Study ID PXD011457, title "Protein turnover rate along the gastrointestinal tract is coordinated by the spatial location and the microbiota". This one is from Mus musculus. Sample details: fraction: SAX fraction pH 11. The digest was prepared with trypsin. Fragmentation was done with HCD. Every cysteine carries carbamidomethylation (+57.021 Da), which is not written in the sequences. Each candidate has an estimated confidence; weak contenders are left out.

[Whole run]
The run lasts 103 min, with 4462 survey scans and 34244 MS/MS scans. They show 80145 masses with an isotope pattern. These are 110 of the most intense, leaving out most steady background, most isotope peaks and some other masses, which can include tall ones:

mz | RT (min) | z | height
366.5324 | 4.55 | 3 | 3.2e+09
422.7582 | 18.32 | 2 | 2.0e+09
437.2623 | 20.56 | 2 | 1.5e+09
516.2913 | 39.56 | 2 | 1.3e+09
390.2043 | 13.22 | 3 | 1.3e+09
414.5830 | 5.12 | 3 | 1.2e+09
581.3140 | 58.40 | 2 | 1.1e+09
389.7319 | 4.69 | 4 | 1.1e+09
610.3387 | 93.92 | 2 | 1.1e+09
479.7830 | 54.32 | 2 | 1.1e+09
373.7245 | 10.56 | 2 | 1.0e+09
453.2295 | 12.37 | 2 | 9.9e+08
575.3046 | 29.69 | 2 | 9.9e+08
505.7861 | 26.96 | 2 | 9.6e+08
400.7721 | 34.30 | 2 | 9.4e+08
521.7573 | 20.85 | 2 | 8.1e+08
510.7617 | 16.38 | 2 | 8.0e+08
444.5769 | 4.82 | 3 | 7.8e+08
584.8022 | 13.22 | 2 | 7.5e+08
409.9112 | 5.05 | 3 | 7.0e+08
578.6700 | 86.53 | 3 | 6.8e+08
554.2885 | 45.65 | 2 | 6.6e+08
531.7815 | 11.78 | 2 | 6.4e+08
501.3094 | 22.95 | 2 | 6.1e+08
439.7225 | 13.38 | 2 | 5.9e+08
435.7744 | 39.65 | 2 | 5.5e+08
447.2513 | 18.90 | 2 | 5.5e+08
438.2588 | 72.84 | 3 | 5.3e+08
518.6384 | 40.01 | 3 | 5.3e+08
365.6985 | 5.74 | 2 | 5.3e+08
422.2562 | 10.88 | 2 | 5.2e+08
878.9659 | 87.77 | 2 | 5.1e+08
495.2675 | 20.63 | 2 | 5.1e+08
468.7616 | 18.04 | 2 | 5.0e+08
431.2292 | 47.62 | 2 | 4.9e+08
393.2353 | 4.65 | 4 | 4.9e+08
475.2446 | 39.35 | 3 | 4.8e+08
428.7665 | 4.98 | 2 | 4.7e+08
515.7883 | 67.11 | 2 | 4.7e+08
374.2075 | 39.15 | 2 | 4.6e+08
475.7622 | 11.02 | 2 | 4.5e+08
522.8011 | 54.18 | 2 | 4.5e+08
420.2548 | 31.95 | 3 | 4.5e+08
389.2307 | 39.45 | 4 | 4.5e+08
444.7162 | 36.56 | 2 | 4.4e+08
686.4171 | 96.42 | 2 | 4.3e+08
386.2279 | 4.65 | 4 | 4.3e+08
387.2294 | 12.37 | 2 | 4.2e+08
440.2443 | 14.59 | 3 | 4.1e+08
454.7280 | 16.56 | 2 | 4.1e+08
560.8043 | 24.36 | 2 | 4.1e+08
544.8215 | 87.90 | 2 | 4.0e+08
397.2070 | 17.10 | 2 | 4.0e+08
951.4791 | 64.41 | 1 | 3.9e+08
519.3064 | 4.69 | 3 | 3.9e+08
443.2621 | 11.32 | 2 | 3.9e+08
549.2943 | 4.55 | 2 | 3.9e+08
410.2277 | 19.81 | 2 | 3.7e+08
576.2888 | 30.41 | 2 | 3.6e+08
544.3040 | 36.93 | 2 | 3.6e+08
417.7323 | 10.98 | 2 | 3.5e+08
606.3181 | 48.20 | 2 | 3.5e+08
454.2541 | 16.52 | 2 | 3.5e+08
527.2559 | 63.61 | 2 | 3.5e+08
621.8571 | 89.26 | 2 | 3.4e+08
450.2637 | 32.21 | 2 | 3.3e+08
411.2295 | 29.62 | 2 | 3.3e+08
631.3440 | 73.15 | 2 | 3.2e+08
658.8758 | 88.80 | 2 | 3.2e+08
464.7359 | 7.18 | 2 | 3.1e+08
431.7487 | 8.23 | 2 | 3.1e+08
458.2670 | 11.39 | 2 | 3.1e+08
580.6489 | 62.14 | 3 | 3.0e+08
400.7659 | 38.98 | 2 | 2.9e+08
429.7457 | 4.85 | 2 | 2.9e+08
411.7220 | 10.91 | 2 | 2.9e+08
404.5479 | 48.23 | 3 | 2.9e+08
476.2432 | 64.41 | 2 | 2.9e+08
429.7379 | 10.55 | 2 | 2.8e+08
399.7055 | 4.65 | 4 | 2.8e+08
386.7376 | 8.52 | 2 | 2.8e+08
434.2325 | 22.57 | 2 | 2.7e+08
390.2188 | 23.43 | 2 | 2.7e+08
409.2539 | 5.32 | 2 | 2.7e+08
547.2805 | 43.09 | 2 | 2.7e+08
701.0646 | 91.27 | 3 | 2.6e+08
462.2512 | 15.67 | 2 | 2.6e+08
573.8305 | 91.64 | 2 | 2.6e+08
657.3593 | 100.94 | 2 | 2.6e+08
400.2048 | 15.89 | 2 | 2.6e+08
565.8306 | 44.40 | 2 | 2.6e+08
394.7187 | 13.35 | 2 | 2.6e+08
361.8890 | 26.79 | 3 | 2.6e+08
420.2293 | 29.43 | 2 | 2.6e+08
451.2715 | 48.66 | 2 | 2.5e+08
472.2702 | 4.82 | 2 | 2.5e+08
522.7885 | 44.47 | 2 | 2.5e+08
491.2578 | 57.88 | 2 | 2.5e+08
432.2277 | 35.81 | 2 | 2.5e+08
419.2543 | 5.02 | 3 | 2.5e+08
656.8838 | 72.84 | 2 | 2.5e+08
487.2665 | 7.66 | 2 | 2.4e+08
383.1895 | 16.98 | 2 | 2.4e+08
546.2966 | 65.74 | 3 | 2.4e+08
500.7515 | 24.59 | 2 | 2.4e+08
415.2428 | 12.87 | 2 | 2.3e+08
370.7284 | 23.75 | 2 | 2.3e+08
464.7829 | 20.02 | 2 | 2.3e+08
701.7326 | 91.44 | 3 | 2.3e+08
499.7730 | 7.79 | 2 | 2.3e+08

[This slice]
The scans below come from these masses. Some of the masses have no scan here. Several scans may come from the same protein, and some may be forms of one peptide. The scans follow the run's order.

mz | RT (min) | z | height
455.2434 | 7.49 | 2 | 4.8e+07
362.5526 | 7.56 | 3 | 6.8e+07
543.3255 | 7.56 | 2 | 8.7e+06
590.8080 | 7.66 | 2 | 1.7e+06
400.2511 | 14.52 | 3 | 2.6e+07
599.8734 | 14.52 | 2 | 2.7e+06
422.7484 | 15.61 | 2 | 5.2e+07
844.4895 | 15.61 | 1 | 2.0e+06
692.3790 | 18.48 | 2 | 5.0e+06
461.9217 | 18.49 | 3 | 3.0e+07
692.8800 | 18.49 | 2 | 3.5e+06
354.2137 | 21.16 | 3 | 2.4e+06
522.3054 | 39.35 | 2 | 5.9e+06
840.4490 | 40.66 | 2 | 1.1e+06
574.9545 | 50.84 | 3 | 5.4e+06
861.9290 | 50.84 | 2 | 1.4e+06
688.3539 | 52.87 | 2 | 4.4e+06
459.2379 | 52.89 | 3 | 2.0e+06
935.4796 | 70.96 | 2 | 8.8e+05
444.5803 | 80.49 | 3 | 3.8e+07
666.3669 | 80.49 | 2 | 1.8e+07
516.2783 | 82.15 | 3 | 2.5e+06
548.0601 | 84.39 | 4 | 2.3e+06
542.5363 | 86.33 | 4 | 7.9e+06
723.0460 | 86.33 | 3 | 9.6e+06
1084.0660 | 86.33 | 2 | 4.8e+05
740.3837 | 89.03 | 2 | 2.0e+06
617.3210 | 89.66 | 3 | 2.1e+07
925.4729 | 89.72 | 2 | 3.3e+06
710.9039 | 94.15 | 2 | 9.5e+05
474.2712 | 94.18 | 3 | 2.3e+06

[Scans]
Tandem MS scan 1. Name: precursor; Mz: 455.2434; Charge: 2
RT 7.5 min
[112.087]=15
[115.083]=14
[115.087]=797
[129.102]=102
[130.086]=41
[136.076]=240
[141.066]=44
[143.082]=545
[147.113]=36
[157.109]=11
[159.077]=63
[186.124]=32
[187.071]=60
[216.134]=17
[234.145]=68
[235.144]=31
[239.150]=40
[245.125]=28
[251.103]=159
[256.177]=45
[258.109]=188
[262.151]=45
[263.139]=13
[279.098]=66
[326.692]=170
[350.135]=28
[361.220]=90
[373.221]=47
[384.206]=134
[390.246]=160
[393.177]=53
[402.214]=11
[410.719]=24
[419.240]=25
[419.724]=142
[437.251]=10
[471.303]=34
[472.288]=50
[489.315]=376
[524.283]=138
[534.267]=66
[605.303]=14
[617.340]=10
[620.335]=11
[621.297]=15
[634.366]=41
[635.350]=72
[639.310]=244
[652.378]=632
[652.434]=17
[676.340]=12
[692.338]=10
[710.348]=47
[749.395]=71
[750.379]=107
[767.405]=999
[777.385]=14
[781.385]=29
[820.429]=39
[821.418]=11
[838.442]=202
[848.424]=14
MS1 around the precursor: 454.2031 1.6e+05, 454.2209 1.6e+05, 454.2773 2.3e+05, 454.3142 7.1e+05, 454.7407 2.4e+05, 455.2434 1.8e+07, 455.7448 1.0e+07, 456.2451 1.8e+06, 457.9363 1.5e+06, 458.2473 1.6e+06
Rank 1: AADYVRSK
Estimated probability: 99%
Competing matches: n/a
Source protein: Mitochondrial pyruvate carrier 1 (Mpc1, P63030)
Ion assignments:
767.41 → y6
115.09 → a2
652.38 → y5
143.08 → b2
489.32 → y4
136.08 → immonium Y
838.44 → y7
258.11 → b3
326.69 → y5 2+
390.25 → y3
251.10 → int(DY-CO)
419.72 → y7 2+
384.21 → y6 2+
750.38 → y6-NH3
129.10 → y1-H2O
635.35 → y5-NH3
749.40 → y6-H2O
234.15 → y2
279.10 → int(DY)
534.27 → int(DYVR)
159.08 → int(AD-CO)
187.07 → int(AD)
472.29 → y4-NH3
373.22 → y3-NH3
256.18 → int(VR)
130.09 → y1-NH3
634.37 → y5-H2O
820.43 → y7-H2O
147.11 → y1
471.30 → y4-H2O
235.14 → int(YV-CO)
350.14 → int(ADY)
419.24 → int(YVR)
410.72 → y7-H2O 2+
216.13 → y2-H2O
112.09 → immonium R-NH3
263.14 → int(YV)
676.34 → b6
821.42 → y7-NH3

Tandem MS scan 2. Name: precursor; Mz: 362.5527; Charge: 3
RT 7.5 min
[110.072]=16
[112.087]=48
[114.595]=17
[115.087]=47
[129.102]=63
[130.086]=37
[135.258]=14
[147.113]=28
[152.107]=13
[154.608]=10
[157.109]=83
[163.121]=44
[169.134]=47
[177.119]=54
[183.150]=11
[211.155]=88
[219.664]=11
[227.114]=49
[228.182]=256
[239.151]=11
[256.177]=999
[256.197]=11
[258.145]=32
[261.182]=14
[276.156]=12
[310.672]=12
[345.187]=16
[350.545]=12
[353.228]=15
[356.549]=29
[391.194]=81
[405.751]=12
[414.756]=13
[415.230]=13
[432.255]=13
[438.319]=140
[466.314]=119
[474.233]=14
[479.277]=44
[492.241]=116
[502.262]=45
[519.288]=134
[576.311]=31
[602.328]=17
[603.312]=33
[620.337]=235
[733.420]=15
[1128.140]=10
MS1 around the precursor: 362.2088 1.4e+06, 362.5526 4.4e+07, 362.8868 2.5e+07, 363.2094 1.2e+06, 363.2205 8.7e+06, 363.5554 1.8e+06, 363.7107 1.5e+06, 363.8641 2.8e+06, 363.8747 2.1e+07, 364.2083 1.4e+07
Rank 1: RVPLTSREK
Estimated probability: 99%
Competing matches: n/a
Source protein: N-acetylgalactosaminyltransferase 7 (Galnt7, Q80VA0)
Ion assignments:
256.18 → b2
228.18 → a2
620.34 → y5
438.32 → a4
519.29 → y4
466.31 → b4
129.10 → y1-H2O
177.12 → b3 2+
112.09 → immonium R-NH3
502.26 → y4-NH3
130.09 → y1-NH3
603.31 → y5-NH3
258.15 → y2-H2O
356.55 → parent-H2O 3+
147.11 → y1
602.33 → y5-H2O
345.19 → int(TSR)
353.23 → b3
733.42 → y6
474.23 → int(TSRE)
432.26 → y3
415.23 → y3-NH3
405.75 → b7 2+
310.67 → y5 2+
276.16 → y2
239.15 → b2-NH3

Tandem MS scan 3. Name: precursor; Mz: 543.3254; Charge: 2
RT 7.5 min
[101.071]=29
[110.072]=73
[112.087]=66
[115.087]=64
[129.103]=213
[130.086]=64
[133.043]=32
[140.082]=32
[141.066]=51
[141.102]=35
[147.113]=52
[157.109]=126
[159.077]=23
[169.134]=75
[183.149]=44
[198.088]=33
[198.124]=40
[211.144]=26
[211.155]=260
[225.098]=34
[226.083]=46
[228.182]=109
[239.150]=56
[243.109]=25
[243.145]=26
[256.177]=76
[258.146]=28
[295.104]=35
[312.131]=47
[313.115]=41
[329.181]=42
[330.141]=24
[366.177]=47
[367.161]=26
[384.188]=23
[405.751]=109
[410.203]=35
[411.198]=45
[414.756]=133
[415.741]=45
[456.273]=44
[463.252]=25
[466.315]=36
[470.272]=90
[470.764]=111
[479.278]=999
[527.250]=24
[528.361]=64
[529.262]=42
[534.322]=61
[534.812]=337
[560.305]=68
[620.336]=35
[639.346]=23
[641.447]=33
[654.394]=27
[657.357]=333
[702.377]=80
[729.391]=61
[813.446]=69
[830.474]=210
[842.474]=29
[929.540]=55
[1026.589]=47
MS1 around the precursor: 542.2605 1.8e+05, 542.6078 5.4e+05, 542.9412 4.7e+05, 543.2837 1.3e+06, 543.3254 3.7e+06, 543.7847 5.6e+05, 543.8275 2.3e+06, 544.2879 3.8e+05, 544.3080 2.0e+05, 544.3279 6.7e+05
The same neutral mass as scan 2, in a different charge state and at about the same time. The peaks in common include that scan's b2, b4, b7 2+, y1 and y5.
Rank 1: RVPLTSREK
Estimated probability: 99%
Competing matches: n/a
Source protein: N-acetylgalactosaminyltransferase 7 (Galnt7, Q80VA0)
Ion assignments:
534.81 → parent-NH3 2+
129.10 → y1-H2O
830.47 → y7
405.75 → b7 2+
228.18 → a2
470.27 → b8 2+
256.18 → b2
813.45 → y7-NH3
112.09 → immonium R-NH3
130.09 → y1-NH3
534.32 → parent-H2O 2+
239.15 → b2-NH3
929.54 → y8
147.11 → y1
415.74 → y7 2+
456.27 → y8-H2O 2+
466.32 → b4
620.34 → y5
258.15 → y2-H2O
654.39 → b6

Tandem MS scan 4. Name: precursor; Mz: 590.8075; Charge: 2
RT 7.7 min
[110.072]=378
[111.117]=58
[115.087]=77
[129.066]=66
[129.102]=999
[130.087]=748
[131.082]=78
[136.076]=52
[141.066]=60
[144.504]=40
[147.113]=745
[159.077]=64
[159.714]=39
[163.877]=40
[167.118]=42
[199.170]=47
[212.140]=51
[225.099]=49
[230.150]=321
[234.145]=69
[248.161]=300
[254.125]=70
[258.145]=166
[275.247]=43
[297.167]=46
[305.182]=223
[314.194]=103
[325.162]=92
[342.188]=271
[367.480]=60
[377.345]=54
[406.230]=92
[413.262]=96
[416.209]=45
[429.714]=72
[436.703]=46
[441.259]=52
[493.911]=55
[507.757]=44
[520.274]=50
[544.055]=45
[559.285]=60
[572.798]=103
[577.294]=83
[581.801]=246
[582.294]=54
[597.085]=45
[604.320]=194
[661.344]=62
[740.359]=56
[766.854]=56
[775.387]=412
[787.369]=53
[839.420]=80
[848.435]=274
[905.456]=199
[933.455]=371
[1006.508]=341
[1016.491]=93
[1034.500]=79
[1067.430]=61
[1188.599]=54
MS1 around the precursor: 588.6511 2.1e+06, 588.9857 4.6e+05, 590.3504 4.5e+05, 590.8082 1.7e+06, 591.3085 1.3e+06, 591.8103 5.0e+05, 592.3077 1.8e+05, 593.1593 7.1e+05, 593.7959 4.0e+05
Rank 1: AGGRVYGNTGTK
Estimated probability: 99%
Competing matches: n/a
Source protein: Pre-mRNA 3'-end-processing factor FIP1 (Fip1l1, Q9D824)
Ion assignments:
129.10 → y1-H2O
130.09 → y1-NH3
147.11 → y1
775.39 → b8
933.46 → b10
1006.51 → a11
230.15 → y2-H2O
248.16 → y2
342.19 → b4
581.80 → parent-H2O 2+
305.18 → y3
905.46 → a10
604.32 → b6
314.19 → a4
413.26 → a5
1016.49 → b11-H2O
325.16 → b4-NH3
406.23 → y4
577.29 → y6
839.42 → y8
1034.50 → b11
131.08 → int(TG-CO)
429.71 → b9-H2O 2+
129.07 → b2
159.08 → int(TG)
661.34 → b7
141.07 → int(TG-H2O)
559.29 → y6-H2O
740.36 → y7
582.29 → parent-NH3 2+
441.26 → b5
136.08 → immonium Y
520.27 → y5

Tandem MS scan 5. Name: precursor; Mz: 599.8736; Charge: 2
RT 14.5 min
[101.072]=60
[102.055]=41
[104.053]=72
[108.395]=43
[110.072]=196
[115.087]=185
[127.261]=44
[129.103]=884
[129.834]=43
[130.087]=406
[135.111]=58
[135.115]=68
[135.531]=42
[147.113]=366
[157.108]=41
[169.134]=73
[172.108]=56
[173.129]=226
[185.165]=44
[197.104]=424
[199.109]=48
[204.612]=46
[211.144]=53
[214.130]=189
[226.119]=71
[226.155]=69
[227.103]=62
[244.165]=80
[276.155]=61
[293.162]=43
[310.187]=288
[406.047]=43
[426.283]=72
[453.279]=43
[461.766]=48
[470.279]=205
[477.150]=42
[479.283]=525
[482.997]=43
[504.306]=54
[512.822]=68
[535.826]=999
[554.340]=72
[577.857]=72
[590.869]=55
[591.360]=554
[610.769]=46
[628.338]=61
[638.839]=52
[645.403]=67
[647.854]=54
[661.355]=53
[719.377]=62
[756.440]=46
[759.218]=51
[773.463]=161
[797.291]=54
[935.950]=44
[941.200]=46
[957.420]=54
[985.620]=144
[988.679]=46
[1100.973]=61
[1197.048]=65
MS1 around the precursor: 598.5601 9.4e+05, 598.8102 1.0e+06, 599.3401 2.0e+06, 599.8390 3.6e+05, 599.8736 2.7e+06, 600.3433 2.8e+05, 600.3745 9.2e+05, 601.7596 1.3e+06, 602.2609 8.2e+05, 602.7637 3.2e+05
Rank 1: GRLVQTQRLK
Estimated probability: 99%
Competing matches: n/a
Source protein: V-type proton ATPase subunit E 1 (Atp6v1e1, P50518) (or a close relative)
Ion assignments:
129.10 → y1-H2O
591.36 → parent-NH3 2+
197.10 → b2-NH3
130.09 → y1-NH3
147.11 → y1
310.19 → b3-NH3
470.28 → b8 2+
214.13 → b2
773.46 → y6
985.62 → y8
426.28 → b4
554.34 → b5
645.40 → y5
101.07 → immonium Q
590.87 → parent-H2O 2+
461.77 → b8-NH3 2+
756.44 → y6-NH3

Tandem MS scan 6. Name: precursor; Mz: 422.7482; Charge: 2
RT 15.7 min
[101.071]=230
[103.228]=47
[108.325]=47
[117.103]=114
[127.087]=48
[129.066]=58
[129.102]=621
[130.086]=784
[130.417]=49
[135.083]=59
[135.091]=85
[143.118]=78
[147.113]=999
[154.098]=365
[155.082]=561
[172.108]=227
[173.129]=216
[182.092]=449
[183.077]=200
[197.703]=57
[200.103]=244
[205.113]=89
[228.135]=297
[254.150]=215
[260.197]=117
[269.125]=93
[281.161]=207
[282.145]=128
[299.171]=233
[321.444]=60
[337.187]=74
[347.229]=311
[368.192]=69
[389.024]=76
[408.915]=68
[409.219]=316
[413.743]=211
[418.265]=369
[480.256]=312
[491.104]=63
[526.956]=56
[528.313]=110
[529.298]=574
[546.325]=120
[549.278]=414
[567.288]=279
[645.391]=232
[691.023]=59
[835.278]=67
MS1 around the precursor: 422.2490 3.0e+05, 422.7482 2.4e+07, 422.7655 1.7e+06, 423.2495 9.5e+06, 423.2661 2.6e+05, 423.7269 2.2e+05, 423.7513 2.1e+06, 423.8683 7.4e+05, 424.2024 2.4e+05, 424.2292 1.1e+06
Rank 1: QAVQASIK
Estimated probability: 99%
Competing matches: n/a
Source protein: N-acetylgalactosaminyltransferase 7 (Galnt7, Q80VA0)
Ion assignments:
147.11 → y1
130.09 → y1-NH3
129.10 → y1-H2O
529.30 → y5-NH3
182.09 → b2-H2O
418.27 → y4
409.22 → b4-H2O
480.26 → b5-H2O
347.23 → y3
228.14 → int(VQ)
567.29 → b6-H2O
200.10 → b2
299.17 → b3
645.39 → y6
101.07 → a1
172.11 → a2
413.74 → parent-H2O 2+
281.16 → b3-H2O
183.08 → b2-NH3
282.15 → b3-NH3
546.33 → y5
260.20 → y2
528.31 → y5-H2O

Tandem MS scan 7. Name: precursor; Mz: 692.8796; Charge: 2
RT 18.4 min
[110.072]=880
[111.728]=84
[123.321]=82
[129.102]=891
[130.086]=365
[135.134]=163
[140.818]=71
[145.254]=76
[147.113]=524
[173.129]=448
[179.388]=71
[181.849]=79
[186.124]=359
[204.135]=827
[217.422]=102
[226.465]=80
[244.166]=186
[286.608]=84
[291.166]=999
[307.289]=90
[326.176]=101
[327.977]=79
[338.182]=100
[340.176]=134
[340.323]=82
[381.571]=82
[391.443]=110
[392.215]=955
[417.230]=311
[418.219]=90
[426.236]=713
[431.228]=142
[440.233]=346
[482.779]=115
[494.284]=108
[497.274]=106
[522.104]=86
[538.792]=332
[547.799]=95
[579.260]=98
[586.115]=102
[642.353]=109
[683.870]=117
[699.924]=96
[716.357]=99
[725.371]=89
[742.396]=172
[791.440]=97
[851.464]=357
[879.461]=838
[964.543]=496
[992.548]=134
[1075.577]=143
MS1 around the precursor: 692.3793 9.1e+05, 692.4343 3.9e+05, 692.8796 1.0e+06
Rank 1: SLHRFTHITSGK isolated at M+1
Estimated probability: 99%
Competing matches: n/a
Source protein: N-acetylgalactosaminyltransferase 7 (Galnt7, Q80VA0)
Ion assignments:
291.17 → y3
392.22 → y4
129.10 → y1-H2O
110.07 → immonium H
879.46 → b7
204.14 → y2
147.11 → y1
964.54 → a8
173.13 → a2
130.09 → y1-NH3
186.12 → y2-H2O
851.46 → a7
440.23 → b7 2+
742.40 → b6
1075.58 → b9-H2O
431.23 → b7-H2O 2+
992.55 → b8
683.87 → parent-NH3 2+
642.35 → y6
494.28 → b4
338.18 → b3
725.37 → b6-NH3

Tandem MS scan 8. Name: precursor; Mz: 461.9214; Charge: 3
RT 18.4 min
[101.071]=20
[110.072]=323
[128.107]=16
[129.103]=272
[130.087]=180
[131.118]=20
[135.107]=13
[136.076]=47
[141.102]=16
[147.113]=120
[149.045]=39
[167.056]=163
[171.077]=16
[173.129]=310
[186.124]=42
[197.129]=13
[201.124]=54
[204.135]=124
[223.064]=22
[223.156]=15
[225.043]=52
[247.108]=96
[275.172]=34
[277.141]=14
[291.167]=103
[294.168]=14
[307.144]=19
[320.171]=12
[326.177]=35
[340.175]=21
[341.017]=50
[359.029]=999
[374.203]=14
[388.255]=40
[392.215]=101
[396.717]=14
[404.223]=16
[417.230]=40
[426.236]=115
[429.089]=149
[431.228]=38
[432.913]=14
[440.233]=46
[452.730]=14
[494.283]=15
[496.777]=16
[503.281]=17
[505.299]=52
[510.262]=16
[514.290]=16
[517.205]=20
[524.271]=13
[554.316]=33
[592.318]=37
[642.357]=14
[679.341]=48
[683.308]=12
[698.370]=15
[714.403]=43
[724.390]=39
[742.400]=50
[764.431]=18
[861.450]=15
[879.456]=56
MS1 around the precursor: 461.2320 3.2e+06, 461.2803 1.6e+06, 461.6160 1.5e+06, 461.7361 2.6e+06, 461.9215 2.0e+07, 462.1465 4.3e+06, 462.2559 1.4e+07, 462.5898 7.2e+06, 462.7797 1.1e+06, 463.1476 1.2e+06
Rank 1: SLHRFTHITSGK
Estimated probability: 99%
Competing matches: n/a
Source protein: N-acetylgalactosaminyltransferase 7 (Galnt7, Q80VA0)
Ion assignments:
110.07 → immonium H
173.13 → a2
129.10 → y1-H2O
130.09 → y1-NH3
204.14 → y2
147.11 → y1
291.17 → y3
392.22 → y4
879.46 → b7
201.12 → b2
505.30 → y5
742.40 → b6
440.23 → b7 2+
714.40 → a6
186.12 → y2-H2O
724.39 → b6-H2O
431.23 → b7-H2O 2+
592.32 → y10 2+
554.32 → int(LHRF)
496.78 → b8 2+
494.28 → b4
861.45 → b7-H2O
432.91 → y11 3+
374.20 → y4-H2O
642.36 → y6
320.17 → b3-H2O

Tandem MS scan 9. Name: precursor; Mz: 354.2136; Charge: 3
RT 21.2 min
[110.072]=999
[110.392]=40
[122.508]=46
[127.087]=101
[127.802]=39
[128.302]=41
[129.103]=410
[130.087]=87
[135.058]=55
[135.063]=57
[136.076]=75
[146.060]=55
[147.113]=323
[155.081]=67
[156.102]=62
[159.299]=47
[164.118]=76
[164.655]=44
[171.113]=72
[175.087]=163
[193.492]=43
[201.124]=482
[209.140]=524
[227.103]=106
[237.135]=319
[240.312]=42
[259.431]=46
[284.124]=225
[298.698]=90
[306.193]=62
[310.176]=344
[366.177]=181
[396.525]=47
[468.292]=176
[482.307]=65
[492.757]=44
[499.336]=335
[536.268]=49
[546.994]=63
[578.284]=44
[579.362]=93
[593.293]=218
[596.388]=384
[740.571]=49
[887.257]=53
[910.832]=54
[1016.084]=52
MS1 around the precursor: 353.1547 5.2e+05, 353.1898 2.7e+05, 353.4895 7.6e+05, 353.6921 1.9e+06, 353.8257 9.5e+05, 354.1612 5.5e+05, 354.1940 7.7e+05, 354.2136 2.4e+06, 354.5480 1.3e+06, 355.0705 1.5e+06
Rank 1: DIHVPPRVK
Estimated probability: 85%
Competing matches: none of these (prob. 15%)
Source protein: Stomatin-like protein 2, mitochondrial (Stoml2, Q99JB2)
Ion assignments:
110.07 → immonium H
209.14 → int(HV-CO)
201.12 → a2
129.10 → y1-H2O
596.39 → y5
499.34 → y4
147.11 → y1
237.14 → int(HV)
366.18 → b3
579.36 → y5-NH3
298.70 → y5 2+
130.09 → y1-NH3
482.31 → y4-NH3

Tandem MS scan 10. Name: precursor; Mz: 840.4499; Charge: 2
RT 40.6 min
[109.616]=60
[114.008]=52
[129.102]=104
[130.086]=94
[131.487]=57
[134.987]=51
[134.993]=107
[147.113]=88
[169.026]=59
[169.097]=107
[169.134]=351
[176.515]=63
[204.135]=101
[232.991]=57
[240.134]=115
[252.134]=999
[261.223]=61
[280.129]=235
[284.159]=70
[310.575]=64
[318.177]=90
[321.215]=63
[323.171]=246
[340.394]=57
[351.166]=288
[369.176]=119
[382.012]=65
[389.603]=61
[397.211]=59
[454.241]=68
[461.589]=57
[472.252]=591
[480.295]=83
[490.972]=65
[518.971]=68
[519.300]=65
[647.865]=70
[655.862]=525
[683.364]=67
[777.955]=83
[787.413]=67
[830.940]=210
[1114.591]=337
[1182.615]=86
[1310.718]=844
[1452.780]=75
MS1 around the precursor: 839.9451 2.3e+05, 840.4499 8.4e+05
Rank 1: EPAAPVSIQRSAPGGGGK isolated at M+1
Estimated probability: 90%
Competing matches: n/a
Source protein: LIM and SH3 domain protein 1 (Lasp1, Q61792)
Ion assignments:
1310.72 → y14
472.25 → y6
655.86 → y14 2+
1114.59 → y12
351.17 → b4-H2O
280.13 → b3-H2O
830.94 → parent-H2O 2+
369.18 → b4
240.13 → int(PAA)
169.10 → int(PA)
129.10 → y1-H2O
204.14 → y2
130.09 → y1-NH3
318.18 → y4
147.11 → y1
1452.78 → y16
284.16 → int(PVS)

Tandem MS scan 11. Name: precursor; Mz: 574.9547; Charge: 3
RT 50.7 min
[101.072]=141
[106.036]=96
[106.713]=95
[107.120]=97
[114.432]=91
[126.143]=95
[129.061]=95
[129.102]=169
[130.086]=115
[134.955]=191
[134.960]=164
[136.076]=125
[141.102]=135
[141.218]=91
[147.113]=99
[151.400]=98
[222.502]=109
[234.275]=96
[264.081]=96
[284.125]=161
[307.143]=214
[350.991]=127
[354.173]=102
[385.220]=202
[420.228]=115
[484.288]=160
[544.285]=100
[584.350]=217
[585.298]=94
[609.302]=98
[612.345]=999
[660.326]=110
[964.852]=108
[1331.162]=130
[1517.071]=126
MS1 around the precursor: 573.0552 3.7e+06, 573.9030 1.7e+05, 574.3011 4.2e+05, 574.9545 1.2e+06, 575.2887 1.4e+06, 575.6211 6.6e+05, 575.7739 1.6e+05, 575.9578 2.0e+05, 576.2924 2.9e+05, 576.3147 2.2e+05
Rank 1: IRDVQPADSGTYLCK
Estimated probability: 90%
Competing matches: n/a
Source protein: CAR-like soluble protein (Gm1123, Q1RME4)
Ion assignments:
612.35 → b5
584.35 → a5
307.14 → y2
385.22 → b3
129.10 → y1-H2O
284.13 → int(PAD)
484.29 → b4
101.07 → immonium Q
136.08 → immonium Y
420.23 → y3
130.09 → y1-NH3
147.11 → y1

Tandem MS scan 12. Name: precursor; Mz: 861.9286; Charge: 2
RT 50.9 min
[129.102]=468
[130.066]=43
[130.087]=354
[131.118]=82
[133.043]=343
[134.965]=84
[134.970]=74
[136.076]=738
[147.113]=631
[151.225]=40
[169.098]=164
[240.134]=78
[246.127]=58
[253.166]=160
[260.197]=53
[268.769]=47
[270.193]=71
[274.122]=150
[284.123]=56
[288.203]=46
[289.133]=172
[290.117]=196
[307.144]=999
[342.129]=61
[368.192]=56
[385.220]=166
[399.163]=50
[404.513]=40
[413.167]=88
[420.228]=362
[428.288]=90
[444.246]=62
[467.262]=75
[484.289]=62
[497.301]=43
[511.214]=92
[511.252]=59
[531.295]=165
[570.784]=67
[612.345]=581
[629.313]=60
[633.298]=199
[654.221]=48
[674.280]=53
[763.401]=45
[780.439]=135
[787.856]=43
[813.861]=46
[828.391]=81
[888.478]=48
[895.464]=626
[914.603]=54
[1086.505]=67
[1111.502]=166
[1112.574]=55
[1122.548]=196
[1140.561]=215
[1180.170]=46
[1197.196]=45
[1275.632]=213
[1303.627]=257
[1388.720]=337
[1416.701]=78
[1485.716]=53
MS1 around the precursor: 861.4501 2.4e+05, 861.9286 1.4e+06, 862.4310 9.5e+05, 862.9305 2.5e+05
Same neutral mass as scan 11, in a different charge state and at about the same time. The peaks in common include scan 11's b3, b4, b5, y1, y2 and y3.
Rank 1: IRDVQPADSGTYLCK
Estimated probability: 99%
Competing matches: n/a
Source protein: CAR-like soluble protein (Gm1123, Q1RME4)
Ion assignments:
307.14 → y2
136.08 → immonium Y
147.11 → y1
895.46 → b8
612.35 → b5
129.10 → y1-H2O
420.23 → y3
130.09 → y1-NH3
133.04 → immonium C(cam)
1388.72 → a13
1303.63 → b12
1140.56 → b11
1275.63 → a12
290.12 → y2-NH3
1122.55 → b11-H2O
289.13 → y2-H2O
1111.50 → y10
385.22 → b3
169.10 → int(PA)
253.17 → b2-NH3
274.12 → int(LC)
780.44 → b7
828.39 → y7
1416.70 → b13
467.26 → b4-NH3
270.19 → b2
570.78 → b11 2+
484.29 → b4
511.25 → b10-H2O 2+
246.13 → int(LC-CO)
368.19 → b3-NH3
284.12 → int(PAD)
1112.57 → a11

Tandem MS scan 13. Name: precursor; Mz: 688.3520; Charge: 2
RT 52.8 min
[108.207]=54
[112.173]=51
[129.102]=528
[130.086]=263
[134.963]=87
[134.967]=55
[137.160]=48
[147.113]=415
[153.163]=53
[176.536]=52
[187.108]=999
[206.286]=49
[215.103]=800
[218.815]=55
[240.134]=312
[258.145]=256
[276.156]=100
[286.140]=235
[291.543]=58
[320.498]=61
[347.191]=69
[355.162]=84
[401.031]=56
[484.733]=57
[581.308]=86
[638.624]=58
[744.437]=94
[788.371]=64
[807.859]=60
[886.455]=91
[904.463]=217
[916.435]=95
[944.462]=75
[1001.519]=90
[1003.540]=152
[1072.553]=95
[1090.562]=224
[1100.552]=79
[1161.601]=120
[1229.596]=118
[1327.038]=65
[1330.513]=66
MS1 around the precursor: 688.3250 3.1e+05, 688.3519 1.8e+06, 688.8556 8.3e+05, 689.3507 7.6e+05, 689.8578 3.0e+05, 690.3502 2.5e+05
Rank 1: DVASVCRQLAEK
Estimated probability: 99%
Competing matches: n/a
Source protein: Methionine adenosyltransferase 2 subunit beta (Mat2b, Q99LB6)
Ion assignments:
187.11 → a2
215.10 → b2
129.10 → y1-H2O
147.11 → y1
130.09 → y1-NH3
258.15 → a3
286.14 → b3
1090.56 → y9
904.46 → y7
1003.54 → y8
1161.60 → y10
1229.60 → b11
276.16 → y2
916.44 → b8
1072.55 → y9-H2O
744.44 → y6
886.46 → y7-H2O
581.31 → y10 2+
355.16 → b4-H2O
1100.55 → b10
347.19 → y3
788.37 → b7

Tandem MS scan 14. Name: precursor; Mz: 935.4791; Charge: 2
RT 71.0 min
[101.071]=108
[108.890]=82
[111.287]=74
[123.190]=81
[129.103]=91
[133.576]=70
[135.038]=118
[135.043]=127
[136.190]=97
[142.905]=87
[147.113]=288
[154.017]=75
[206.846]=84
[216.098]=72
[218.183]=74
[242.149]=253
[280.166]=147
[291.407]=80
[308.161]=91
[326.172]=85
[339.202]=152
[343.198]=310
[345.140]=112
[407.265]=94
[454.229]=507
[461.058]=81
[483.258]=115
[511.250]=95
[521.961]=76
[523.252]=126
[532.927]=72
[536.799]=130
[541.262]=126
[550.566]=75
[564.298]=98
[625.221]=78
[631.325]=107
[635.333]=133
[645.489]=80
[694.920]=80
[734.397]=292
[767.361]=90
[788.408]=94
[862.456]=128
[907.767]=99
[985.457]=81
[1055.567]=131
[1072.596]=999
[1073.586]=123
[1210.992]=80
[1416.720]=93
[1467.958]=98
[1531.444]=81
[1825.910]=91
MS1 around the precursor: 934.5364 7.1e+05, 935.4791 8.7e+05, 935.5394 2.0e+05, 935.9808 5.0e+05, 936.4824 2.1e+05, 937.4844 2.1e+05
Rank 1: [-17.0265]-QTLQSEQPLQVARCTK
Estimated probability: 99%
Competing matches: n/a
Source protein: 26S proteasome regulatory subunit 7 (Psmc2, P46471)
Ion assignments:
1072.60 → y9
454.23 → b4
343.20 → int(TLQ)
734.40 → y6
147.11 → y1
242.15 → int(LQ)
339.20 → int(QPL)
635.33 → y5
1055.57 → y9-NH3
536.80 → y9 2+
862.46 → y7
541.26 → b5
523.25 → b5-H2O
345.14 → int(QSE)
101.07 → immonium Q
564.30 → y4
1416.72 → y12
129.10 → y1-H2O
308.16 → b3-H2O
326.17 → b3
216.10 → int(QS)

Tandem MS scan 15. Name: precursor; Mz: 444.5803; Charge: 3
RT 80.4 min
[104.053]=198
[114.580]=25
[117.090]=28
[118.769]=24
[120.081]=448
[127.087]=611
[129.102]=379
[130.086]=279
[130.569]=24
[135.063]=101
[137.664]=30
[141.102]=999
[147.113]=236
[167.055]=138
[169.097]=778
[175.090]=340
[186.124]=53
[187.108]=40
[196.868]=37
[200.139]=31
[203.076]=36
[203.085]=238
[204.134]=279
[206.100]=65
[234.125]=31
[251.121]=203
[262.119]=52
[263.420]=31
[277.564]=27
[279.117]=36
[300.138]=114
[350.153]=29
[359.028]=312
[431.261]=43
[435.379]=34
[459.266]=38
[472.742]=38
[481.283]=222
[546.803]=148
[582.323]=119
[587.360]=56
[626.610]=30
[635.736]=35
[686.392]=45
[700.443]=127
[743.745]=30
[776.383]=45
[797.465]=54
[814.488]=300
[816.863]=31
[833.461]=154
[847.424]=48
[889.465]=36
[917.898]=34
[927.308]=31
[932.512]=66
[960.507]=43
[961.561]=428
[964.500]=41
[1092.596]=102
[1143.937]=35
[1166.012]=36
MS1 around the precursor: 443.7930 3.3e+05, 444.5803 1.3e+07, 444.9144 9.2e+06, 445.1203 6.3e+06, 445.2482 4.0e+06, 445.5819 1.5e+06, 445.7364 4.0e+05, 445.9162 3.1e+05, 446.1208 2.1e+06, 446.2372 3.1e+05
Rank 1: APAMFNIRNIGK
Estimated probability: 99%
Competing matches: n/a
Source protein: Small ribosomal subunit protein eS1 (Rps3a, P97351)
Ion assignments:
141.10 → a2
169.10 → b2
120.08 → immonium F
961.56 → y8
129.10 → y1-H2O
175.09 → int(AM-CO)
814.49 → y7
204.13 → y2
130.09 → y1-NH3
203.09 → int(AM)
147.11 → y1
481.28 → y8 2+
251.12 → int(MF-CO)
104.05 → immonium M
546.80 → y9 2+
700.44 → y6
582.32 → y10 2+
300.14 → int(PAM)
1092.60 → y9
587.36 → y5
797.47 → y7-NH3
186.12 → y2-H2O
262.12 → int(FN)
431.26 → y4
187.11 → y2-NH3
279.12 → int(MF)
234.13 → int(FN-CO)
350.15 → int(AMF)

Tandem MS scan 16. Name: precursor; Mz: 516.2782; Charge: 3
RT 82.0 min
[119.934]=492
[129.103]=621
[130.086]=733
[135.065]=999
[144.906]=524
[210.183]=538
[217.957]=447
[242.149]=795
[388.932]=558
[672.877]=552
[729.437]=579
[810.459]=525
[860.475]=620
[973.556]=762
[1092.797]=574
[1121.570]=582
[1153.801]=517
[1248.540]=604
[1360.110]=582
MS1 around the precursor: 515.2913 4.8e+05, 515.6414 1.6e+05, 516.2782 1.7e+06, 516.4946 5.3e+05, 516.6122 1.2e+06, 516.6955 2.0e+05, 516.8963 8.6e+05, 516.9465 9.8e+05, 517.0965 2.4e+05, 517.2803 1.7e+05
Rank 1: IQMSNLMNQARLK
Estimated probability: 90%
Competing matches: n/a
Source protein: V-type proton ATPase subunit E 1 (Atp6v1e1, P50518)
Ion assignments:
242.15 → b2
973.56 → y8
130.09 → y1-NH3
129.10 → y1-H2O
860.48 → y7
729.44 → y6

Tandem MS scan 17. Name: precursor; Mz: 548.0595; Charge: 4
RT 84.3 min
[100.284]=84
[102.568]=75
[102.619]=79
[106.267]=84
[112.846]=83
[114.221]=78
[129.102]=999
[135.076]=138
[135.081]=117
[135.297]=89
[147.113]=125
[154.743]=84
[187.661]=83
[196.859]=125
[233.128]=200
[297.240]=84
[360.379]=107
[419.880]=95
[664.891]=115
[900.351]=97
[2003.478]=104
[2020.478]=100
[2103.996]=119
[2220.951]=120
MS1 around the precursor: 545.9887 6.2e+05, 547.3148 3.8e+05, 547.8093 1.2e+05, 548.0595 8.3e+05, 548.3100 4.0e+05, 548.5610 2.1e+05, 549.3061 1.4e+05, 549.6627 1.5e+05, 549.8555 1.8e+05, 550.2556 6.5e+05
Rank 1: no confident match

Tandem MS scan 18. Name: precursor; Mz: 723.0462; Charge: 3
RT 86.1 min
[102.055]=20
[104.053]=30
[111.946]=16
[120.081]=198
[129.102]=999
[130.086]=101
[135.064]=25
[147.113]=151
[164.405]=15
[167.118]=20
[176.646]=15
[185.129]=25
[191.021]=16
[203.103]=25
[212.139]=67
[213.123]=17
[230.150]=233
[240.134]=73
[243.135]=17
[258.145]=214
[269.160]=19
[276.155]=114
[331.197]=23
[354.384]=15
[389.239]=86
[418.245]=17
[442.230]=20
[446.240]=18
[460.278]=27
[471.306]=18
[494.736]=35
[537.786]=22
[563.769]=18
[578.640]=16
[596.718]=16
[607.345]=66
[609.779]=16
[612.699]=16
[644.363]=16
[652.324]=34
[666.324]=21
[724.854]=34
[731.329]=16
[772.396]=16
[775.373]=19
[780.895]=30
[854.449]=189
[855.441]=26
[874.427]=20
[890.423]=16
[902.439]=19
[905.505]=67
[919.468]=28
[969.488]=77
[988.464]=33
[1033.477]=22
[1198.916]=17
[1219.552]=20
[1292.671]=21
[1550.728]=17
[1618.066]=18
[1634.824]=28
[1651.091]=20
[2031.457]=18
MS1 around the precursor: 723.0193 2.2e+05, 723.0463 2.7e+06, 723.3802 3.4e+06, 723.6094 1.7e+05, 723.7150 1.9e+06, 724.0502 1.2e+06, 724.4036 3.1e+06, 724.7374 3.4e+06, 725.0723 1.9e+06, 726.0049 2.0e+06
Rank 1: TKTEPYRSPAMAGGLFAIEK
Estimated probability: 90%
Competing matches: n/a
Source protein: N-acetylgalactosaminyltransferase 7 (Galnt7, Q80VA0)
Ion assignments:
129.10 → y1-H2O
230.15 → b2
258.15 → y2-H2O
120.08 → immonium F
854.45 → y16 2+
147.11 → y1
276.16 → y2
130.09 → y1-NH3
389.24 → y3
969.49 → y18 2+
212.14 → b2-H2O
905.51 → y9
607.35 → y5
780.90 → b15 2+
104.05 → immonium M
460.28 → y4
185.13 → int(AI)
331.20 → b3
442.23 → b4-H2O
102.06 → immonium E
243.14 → int(IE)
213.12 → b2-NH3

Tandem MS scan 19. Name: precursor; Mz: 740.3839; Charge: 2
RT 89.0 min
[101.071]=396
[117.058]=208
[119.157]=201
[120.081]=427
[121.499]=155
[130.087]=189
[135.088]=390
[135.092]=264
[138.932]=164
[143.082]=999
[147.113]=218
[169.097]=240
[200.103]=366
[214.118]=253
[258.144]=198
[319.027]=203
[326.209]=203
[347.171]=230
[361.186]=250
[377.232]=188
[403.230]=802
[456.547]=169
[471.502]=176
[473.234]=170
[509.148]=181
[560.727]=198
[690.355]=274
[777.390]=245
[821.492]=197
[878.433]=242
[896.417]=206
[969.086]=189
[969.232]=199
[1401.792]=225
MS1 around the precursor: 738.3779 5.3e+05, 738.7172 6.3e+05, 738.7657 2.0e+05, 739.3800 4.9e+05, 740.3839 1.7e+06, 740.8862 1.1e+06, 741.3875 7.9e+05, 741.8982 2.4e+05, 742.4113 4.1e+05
Rank 1: AAAQFLTSTWGAQK
Estimated probability: 98%
Competing matches: n/a
Source protein: U3 small nucleolar RNA-associated protein NOL7 (Nol7, Q9D7Z3)
Ion assignments:
143.08 → b2
403.23 → y4
120.08 → immonium F
101.07 → immonium Q
200.10 → int(AQ)
690.36 → y6
214.12 → b3
777.39 → y7
878.43 → y8
347.17 → int(AQF)
147.11 → y1
258.14 → y2-NH3
130.09 → y1-NH3

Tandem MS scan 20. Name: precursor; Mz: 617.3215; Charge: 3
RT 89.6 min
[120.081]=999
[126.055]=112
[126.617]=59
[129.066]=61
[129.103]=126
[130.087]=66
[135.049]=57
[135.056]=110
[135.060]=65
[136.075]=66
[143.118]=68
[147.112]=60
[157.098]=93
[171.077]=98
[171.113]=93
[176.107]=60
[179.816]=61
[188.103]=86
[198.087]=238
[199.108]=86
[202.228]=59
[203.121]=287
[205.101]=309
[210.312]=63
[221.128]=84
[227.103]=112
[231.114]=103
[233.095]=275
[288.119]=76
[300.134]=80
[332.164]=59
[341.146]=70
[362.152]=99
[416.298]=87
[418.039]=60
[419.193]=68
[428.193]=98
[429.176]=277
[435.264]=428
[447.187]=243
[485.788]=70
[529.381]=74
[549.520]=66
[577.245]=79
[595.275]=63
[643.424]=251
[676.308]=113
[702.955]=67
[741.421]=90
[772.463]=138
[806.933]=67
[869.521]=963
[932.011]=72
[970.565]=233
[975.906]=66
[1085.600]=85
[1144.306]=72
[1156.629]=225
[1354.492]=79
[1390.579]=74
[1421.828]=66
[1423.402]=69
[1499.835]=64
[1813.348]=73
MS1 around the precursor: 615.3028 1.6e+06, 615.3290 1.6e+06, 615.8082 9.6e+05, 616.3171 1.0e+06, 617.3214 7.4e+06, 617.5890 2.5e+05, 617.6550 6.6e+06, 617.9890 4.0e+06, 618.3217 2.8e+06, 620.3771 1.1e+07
Rank 1: QSFTMVADTPENLRLK
Estimated probability: 99%
Competing matches: n/a
Source protein: LIM and SH3 domain protein 1 (Lasp1, Q61792)
Ion assignments:
120.08 → immonium F
869.52 → y7
435.26 → y7 2+
205.10 → int(TM-CO)
203.12 → int(MV-CO)
233.10 → int(TM)
643.42 → y5
447.19 → b4-NH3
198.09 → b2-H2O
970.57 → y8
1156.63 → y10
772.46 → y6
129.10 → y1-H2O
676.31 → b6-H2O
227.10 → int(PE)
231.11 → int(MV)
171.11 → int(VA)
416.30 → y3
188.10 → a2
199.11 → int(TP)
1085.60 → y9
577.25 → b5-H2O
288.12 → int(ADT)
529.38 → y4
341.15 → int(PEN)
485.79 → y8 2+
143.12 → int(VA-CO)
130.09 → y1-NH3
147.11 → y1
332.16 → int(TMV)

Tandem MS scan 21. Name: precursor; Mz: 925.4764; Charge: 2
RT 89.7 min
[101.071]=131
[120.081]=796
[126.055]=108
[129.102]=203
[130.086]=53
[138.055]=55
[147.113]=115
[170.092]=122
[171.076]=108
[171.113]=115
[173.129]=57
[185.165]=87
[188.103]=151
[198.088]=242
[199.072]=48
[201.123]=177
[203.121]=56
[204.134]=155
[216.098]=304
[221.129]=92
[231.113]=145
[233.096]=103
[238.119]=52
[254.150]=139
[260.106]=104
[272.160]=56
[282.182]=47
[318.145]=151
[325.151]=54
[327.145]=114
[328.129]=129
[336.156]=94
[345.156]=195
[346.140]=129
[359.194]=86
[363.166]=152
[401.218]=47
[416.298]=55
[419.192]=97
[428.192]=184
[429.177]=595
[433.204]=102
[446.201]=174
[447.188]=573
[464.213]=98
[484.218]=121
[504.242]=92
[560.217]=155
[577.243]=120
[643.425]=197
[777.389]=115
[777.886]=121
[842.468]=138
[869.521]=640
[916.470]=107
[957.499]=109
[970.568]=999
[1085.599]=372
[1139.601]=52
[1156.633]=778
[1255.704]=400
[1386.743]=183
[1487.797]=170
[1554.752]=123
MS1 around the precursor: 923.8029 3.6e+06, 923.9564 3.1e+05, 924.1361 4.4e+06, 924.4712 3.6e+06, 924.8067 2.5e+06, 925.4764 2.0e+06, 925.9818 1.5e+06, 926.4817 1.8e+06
Same neutral mass as scan 20, in a different charge state and at about the same time. The peaks in common include that scan's y1, y3, y5, y7, y8, y9 and y10.
Rank 1: QSFTMVADTPENLRLK
Estimated probability: 99%
Competing matches: n/a
Source protein: LIM and SH3 domain protein 1 (Lasp1, Q61792)
Ion assignments:
970.57 → y8
120.08 → immonium F
1156.63 → y10
869.52 → y7
447.19 → b4-NH3
1255.70 → y11
1085.60 → y9
216.10 → b2
198.09 → b2-H2O
129.10 → y1-H2O
643.43 → y5
345.16 → b3-H2O
1386.74 → y12
446.20 → b4-H2O
1487.80 → y13
363.17 → b3
318.15 → int(SFT-H2O)
188.10 → a2
101.07 → a1
346.14 → b3-NH3
577.24 → b5-H2O
147.11 → y1
171.11 → int(VA)
916.47 → parent-H2O 2+
233.10 → int(TM)
464.21 → b4
336.16 → int(SFT)
416.30 → y3
130.09 → y1-NH3
1139.60 → y10-NH3
199.07 → b2-NH3

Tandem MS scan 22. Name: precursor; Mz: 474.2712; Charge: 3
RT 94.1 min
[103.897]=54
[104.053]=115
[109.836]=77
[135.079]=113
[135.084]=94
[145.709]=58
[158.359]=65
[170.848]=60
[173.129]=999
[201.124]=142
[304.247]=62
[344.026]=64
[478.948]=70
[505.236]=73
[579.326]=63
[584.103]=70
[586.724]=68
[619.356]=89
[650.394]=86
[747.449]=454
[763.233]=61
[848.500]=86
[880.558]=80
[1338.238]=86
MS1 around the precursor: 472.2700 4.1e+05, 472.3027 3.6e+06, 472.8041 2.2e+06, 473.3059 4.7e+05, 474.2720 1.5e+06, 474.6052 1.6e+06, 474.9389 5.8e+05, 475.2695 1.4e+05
Rank 1: SLAGMLTPYIARK
Estimated probability: 90%
Competing matches: n/a
Source protein: DnaJ heat shock protein family (Hsp40) member C13 (Dnajc13, D4AFX7)
Ion assignments:
173.13 → a2
747.45 → y6
201.12 → b2
104.05 → immonium M
650.39 → y5
848.50 → y7

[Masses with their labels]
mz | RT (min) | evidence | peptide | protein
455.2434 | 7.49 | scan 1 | AADYVRSK | Mpc1
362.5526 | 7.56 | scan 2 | RVPLTSREK | Galnt7
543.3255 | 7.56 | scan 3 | RVPLTSREK | Galnt7
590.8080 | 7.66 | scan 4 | AGGRVYGNTGTK | Fip1l1
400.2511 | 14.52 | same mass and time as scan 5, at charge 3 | GRLVQTQRLK | Atp6v1e1 (or a close relative)
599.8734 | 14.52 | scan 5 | GRLVQTQRLK | Atp6v1e1 (or a close relative)
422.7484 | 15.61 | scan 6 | QAVQASIK | Galnt7
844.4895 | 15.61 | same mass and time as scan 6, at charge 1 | QAVQASIK | Galnt7
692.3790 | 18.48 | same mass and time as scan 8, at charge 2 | SLHRFTHITSGK | Galnt7
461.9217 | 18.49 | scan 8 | SLHRFTHITSGK | Galnt7
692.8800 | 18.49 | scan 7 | SLHRFTHITSGK isolated at M+1 | Galnt7
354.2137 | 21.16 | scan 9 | DIHVPPRVK | Stoml2
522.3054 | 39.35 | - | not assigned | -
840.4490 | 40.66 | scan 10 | EPAAPVSIQRSAPGGGGK isolated at M+1 | Lasp1
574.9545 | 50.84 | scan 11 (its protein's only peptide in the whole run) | IRDVQPADSGTYLCK | CAR-like soluble protein (Q1RME4) (rests on one peptide)
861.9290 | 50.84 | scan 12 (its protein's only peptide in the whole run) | IRDVQPADSGTYLCK | CAR-like soluble protein (Q1RME4) (rests on one peptide)
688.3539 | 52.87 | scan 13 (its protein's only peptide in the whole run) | DVASVCRQLAEK | Mat2b (rests on one peptide)
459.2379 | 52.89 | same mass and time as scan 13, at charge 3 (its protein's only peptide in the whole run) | DVASVCRQLAEK | Mat2b (rests on one peptide)
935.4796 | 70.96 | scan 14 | [-17.0265]-QTLQSEQPLQVARCTK | Psmc2
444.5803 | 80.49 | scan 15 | APAMFNIRNIGK | Rps3a
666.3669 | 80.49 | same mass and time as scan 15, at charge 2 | APAMFNIRNIGK | Rps3a
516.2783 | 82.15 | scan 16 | IQMSNLMNQARLK | Atp6v1e1
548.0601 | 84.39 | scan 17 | not assigned | -
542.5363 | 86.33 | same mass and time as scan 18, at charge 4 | TKTEPYRSPAMAGGLFAIEK | Galnt7
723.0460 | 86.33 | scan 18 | TKTEPYRSPAMAGGLFAIEK | Galnt7
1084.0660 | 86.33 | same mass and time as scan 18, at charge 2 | TKTEPYRSPAMAGGLFAIEK | Galnt7
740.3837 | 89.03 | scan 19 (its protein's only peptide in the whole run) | AAAQFLTSTWGAQK | Nol7 (rests on one peptide)
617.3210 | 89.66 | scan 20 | QSFTMVADTPENLRLK | Lasp1
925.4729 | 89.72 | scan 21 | QSFTMVADTPENLRLK | Lasp1
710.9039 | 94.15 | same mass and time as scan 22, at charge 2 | SLAGMLTPYIARK | Dnajc13
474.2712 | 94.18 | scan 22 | SLAGMLTPYIARK | Dnajc13

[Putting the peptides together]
- Scans 2, 3, 6, 7, 8 and 18: 4 peptides of N-acetylgalactosaminyltransferase 7 (Galnt7, Q80VA0). These scans cover residues 164-171, 364-372, 377-396 and 613-624 of its 657 residues.
- Scans 5 and 16: 2 peptides of V-type proton ATPase subunit E 1 (Atp6v1e1, P50518). These scans cover residues 43-52 and 70-82 of its 226 residues. 1 of the peptides could also come from a close relative.
- Scans 10, 20 and 21: 2 peptides of LIM and SH3 domain protein 1 (Lasp1, Q61792). These scans cover residues 60-75 and 190-207 of its 263 residues.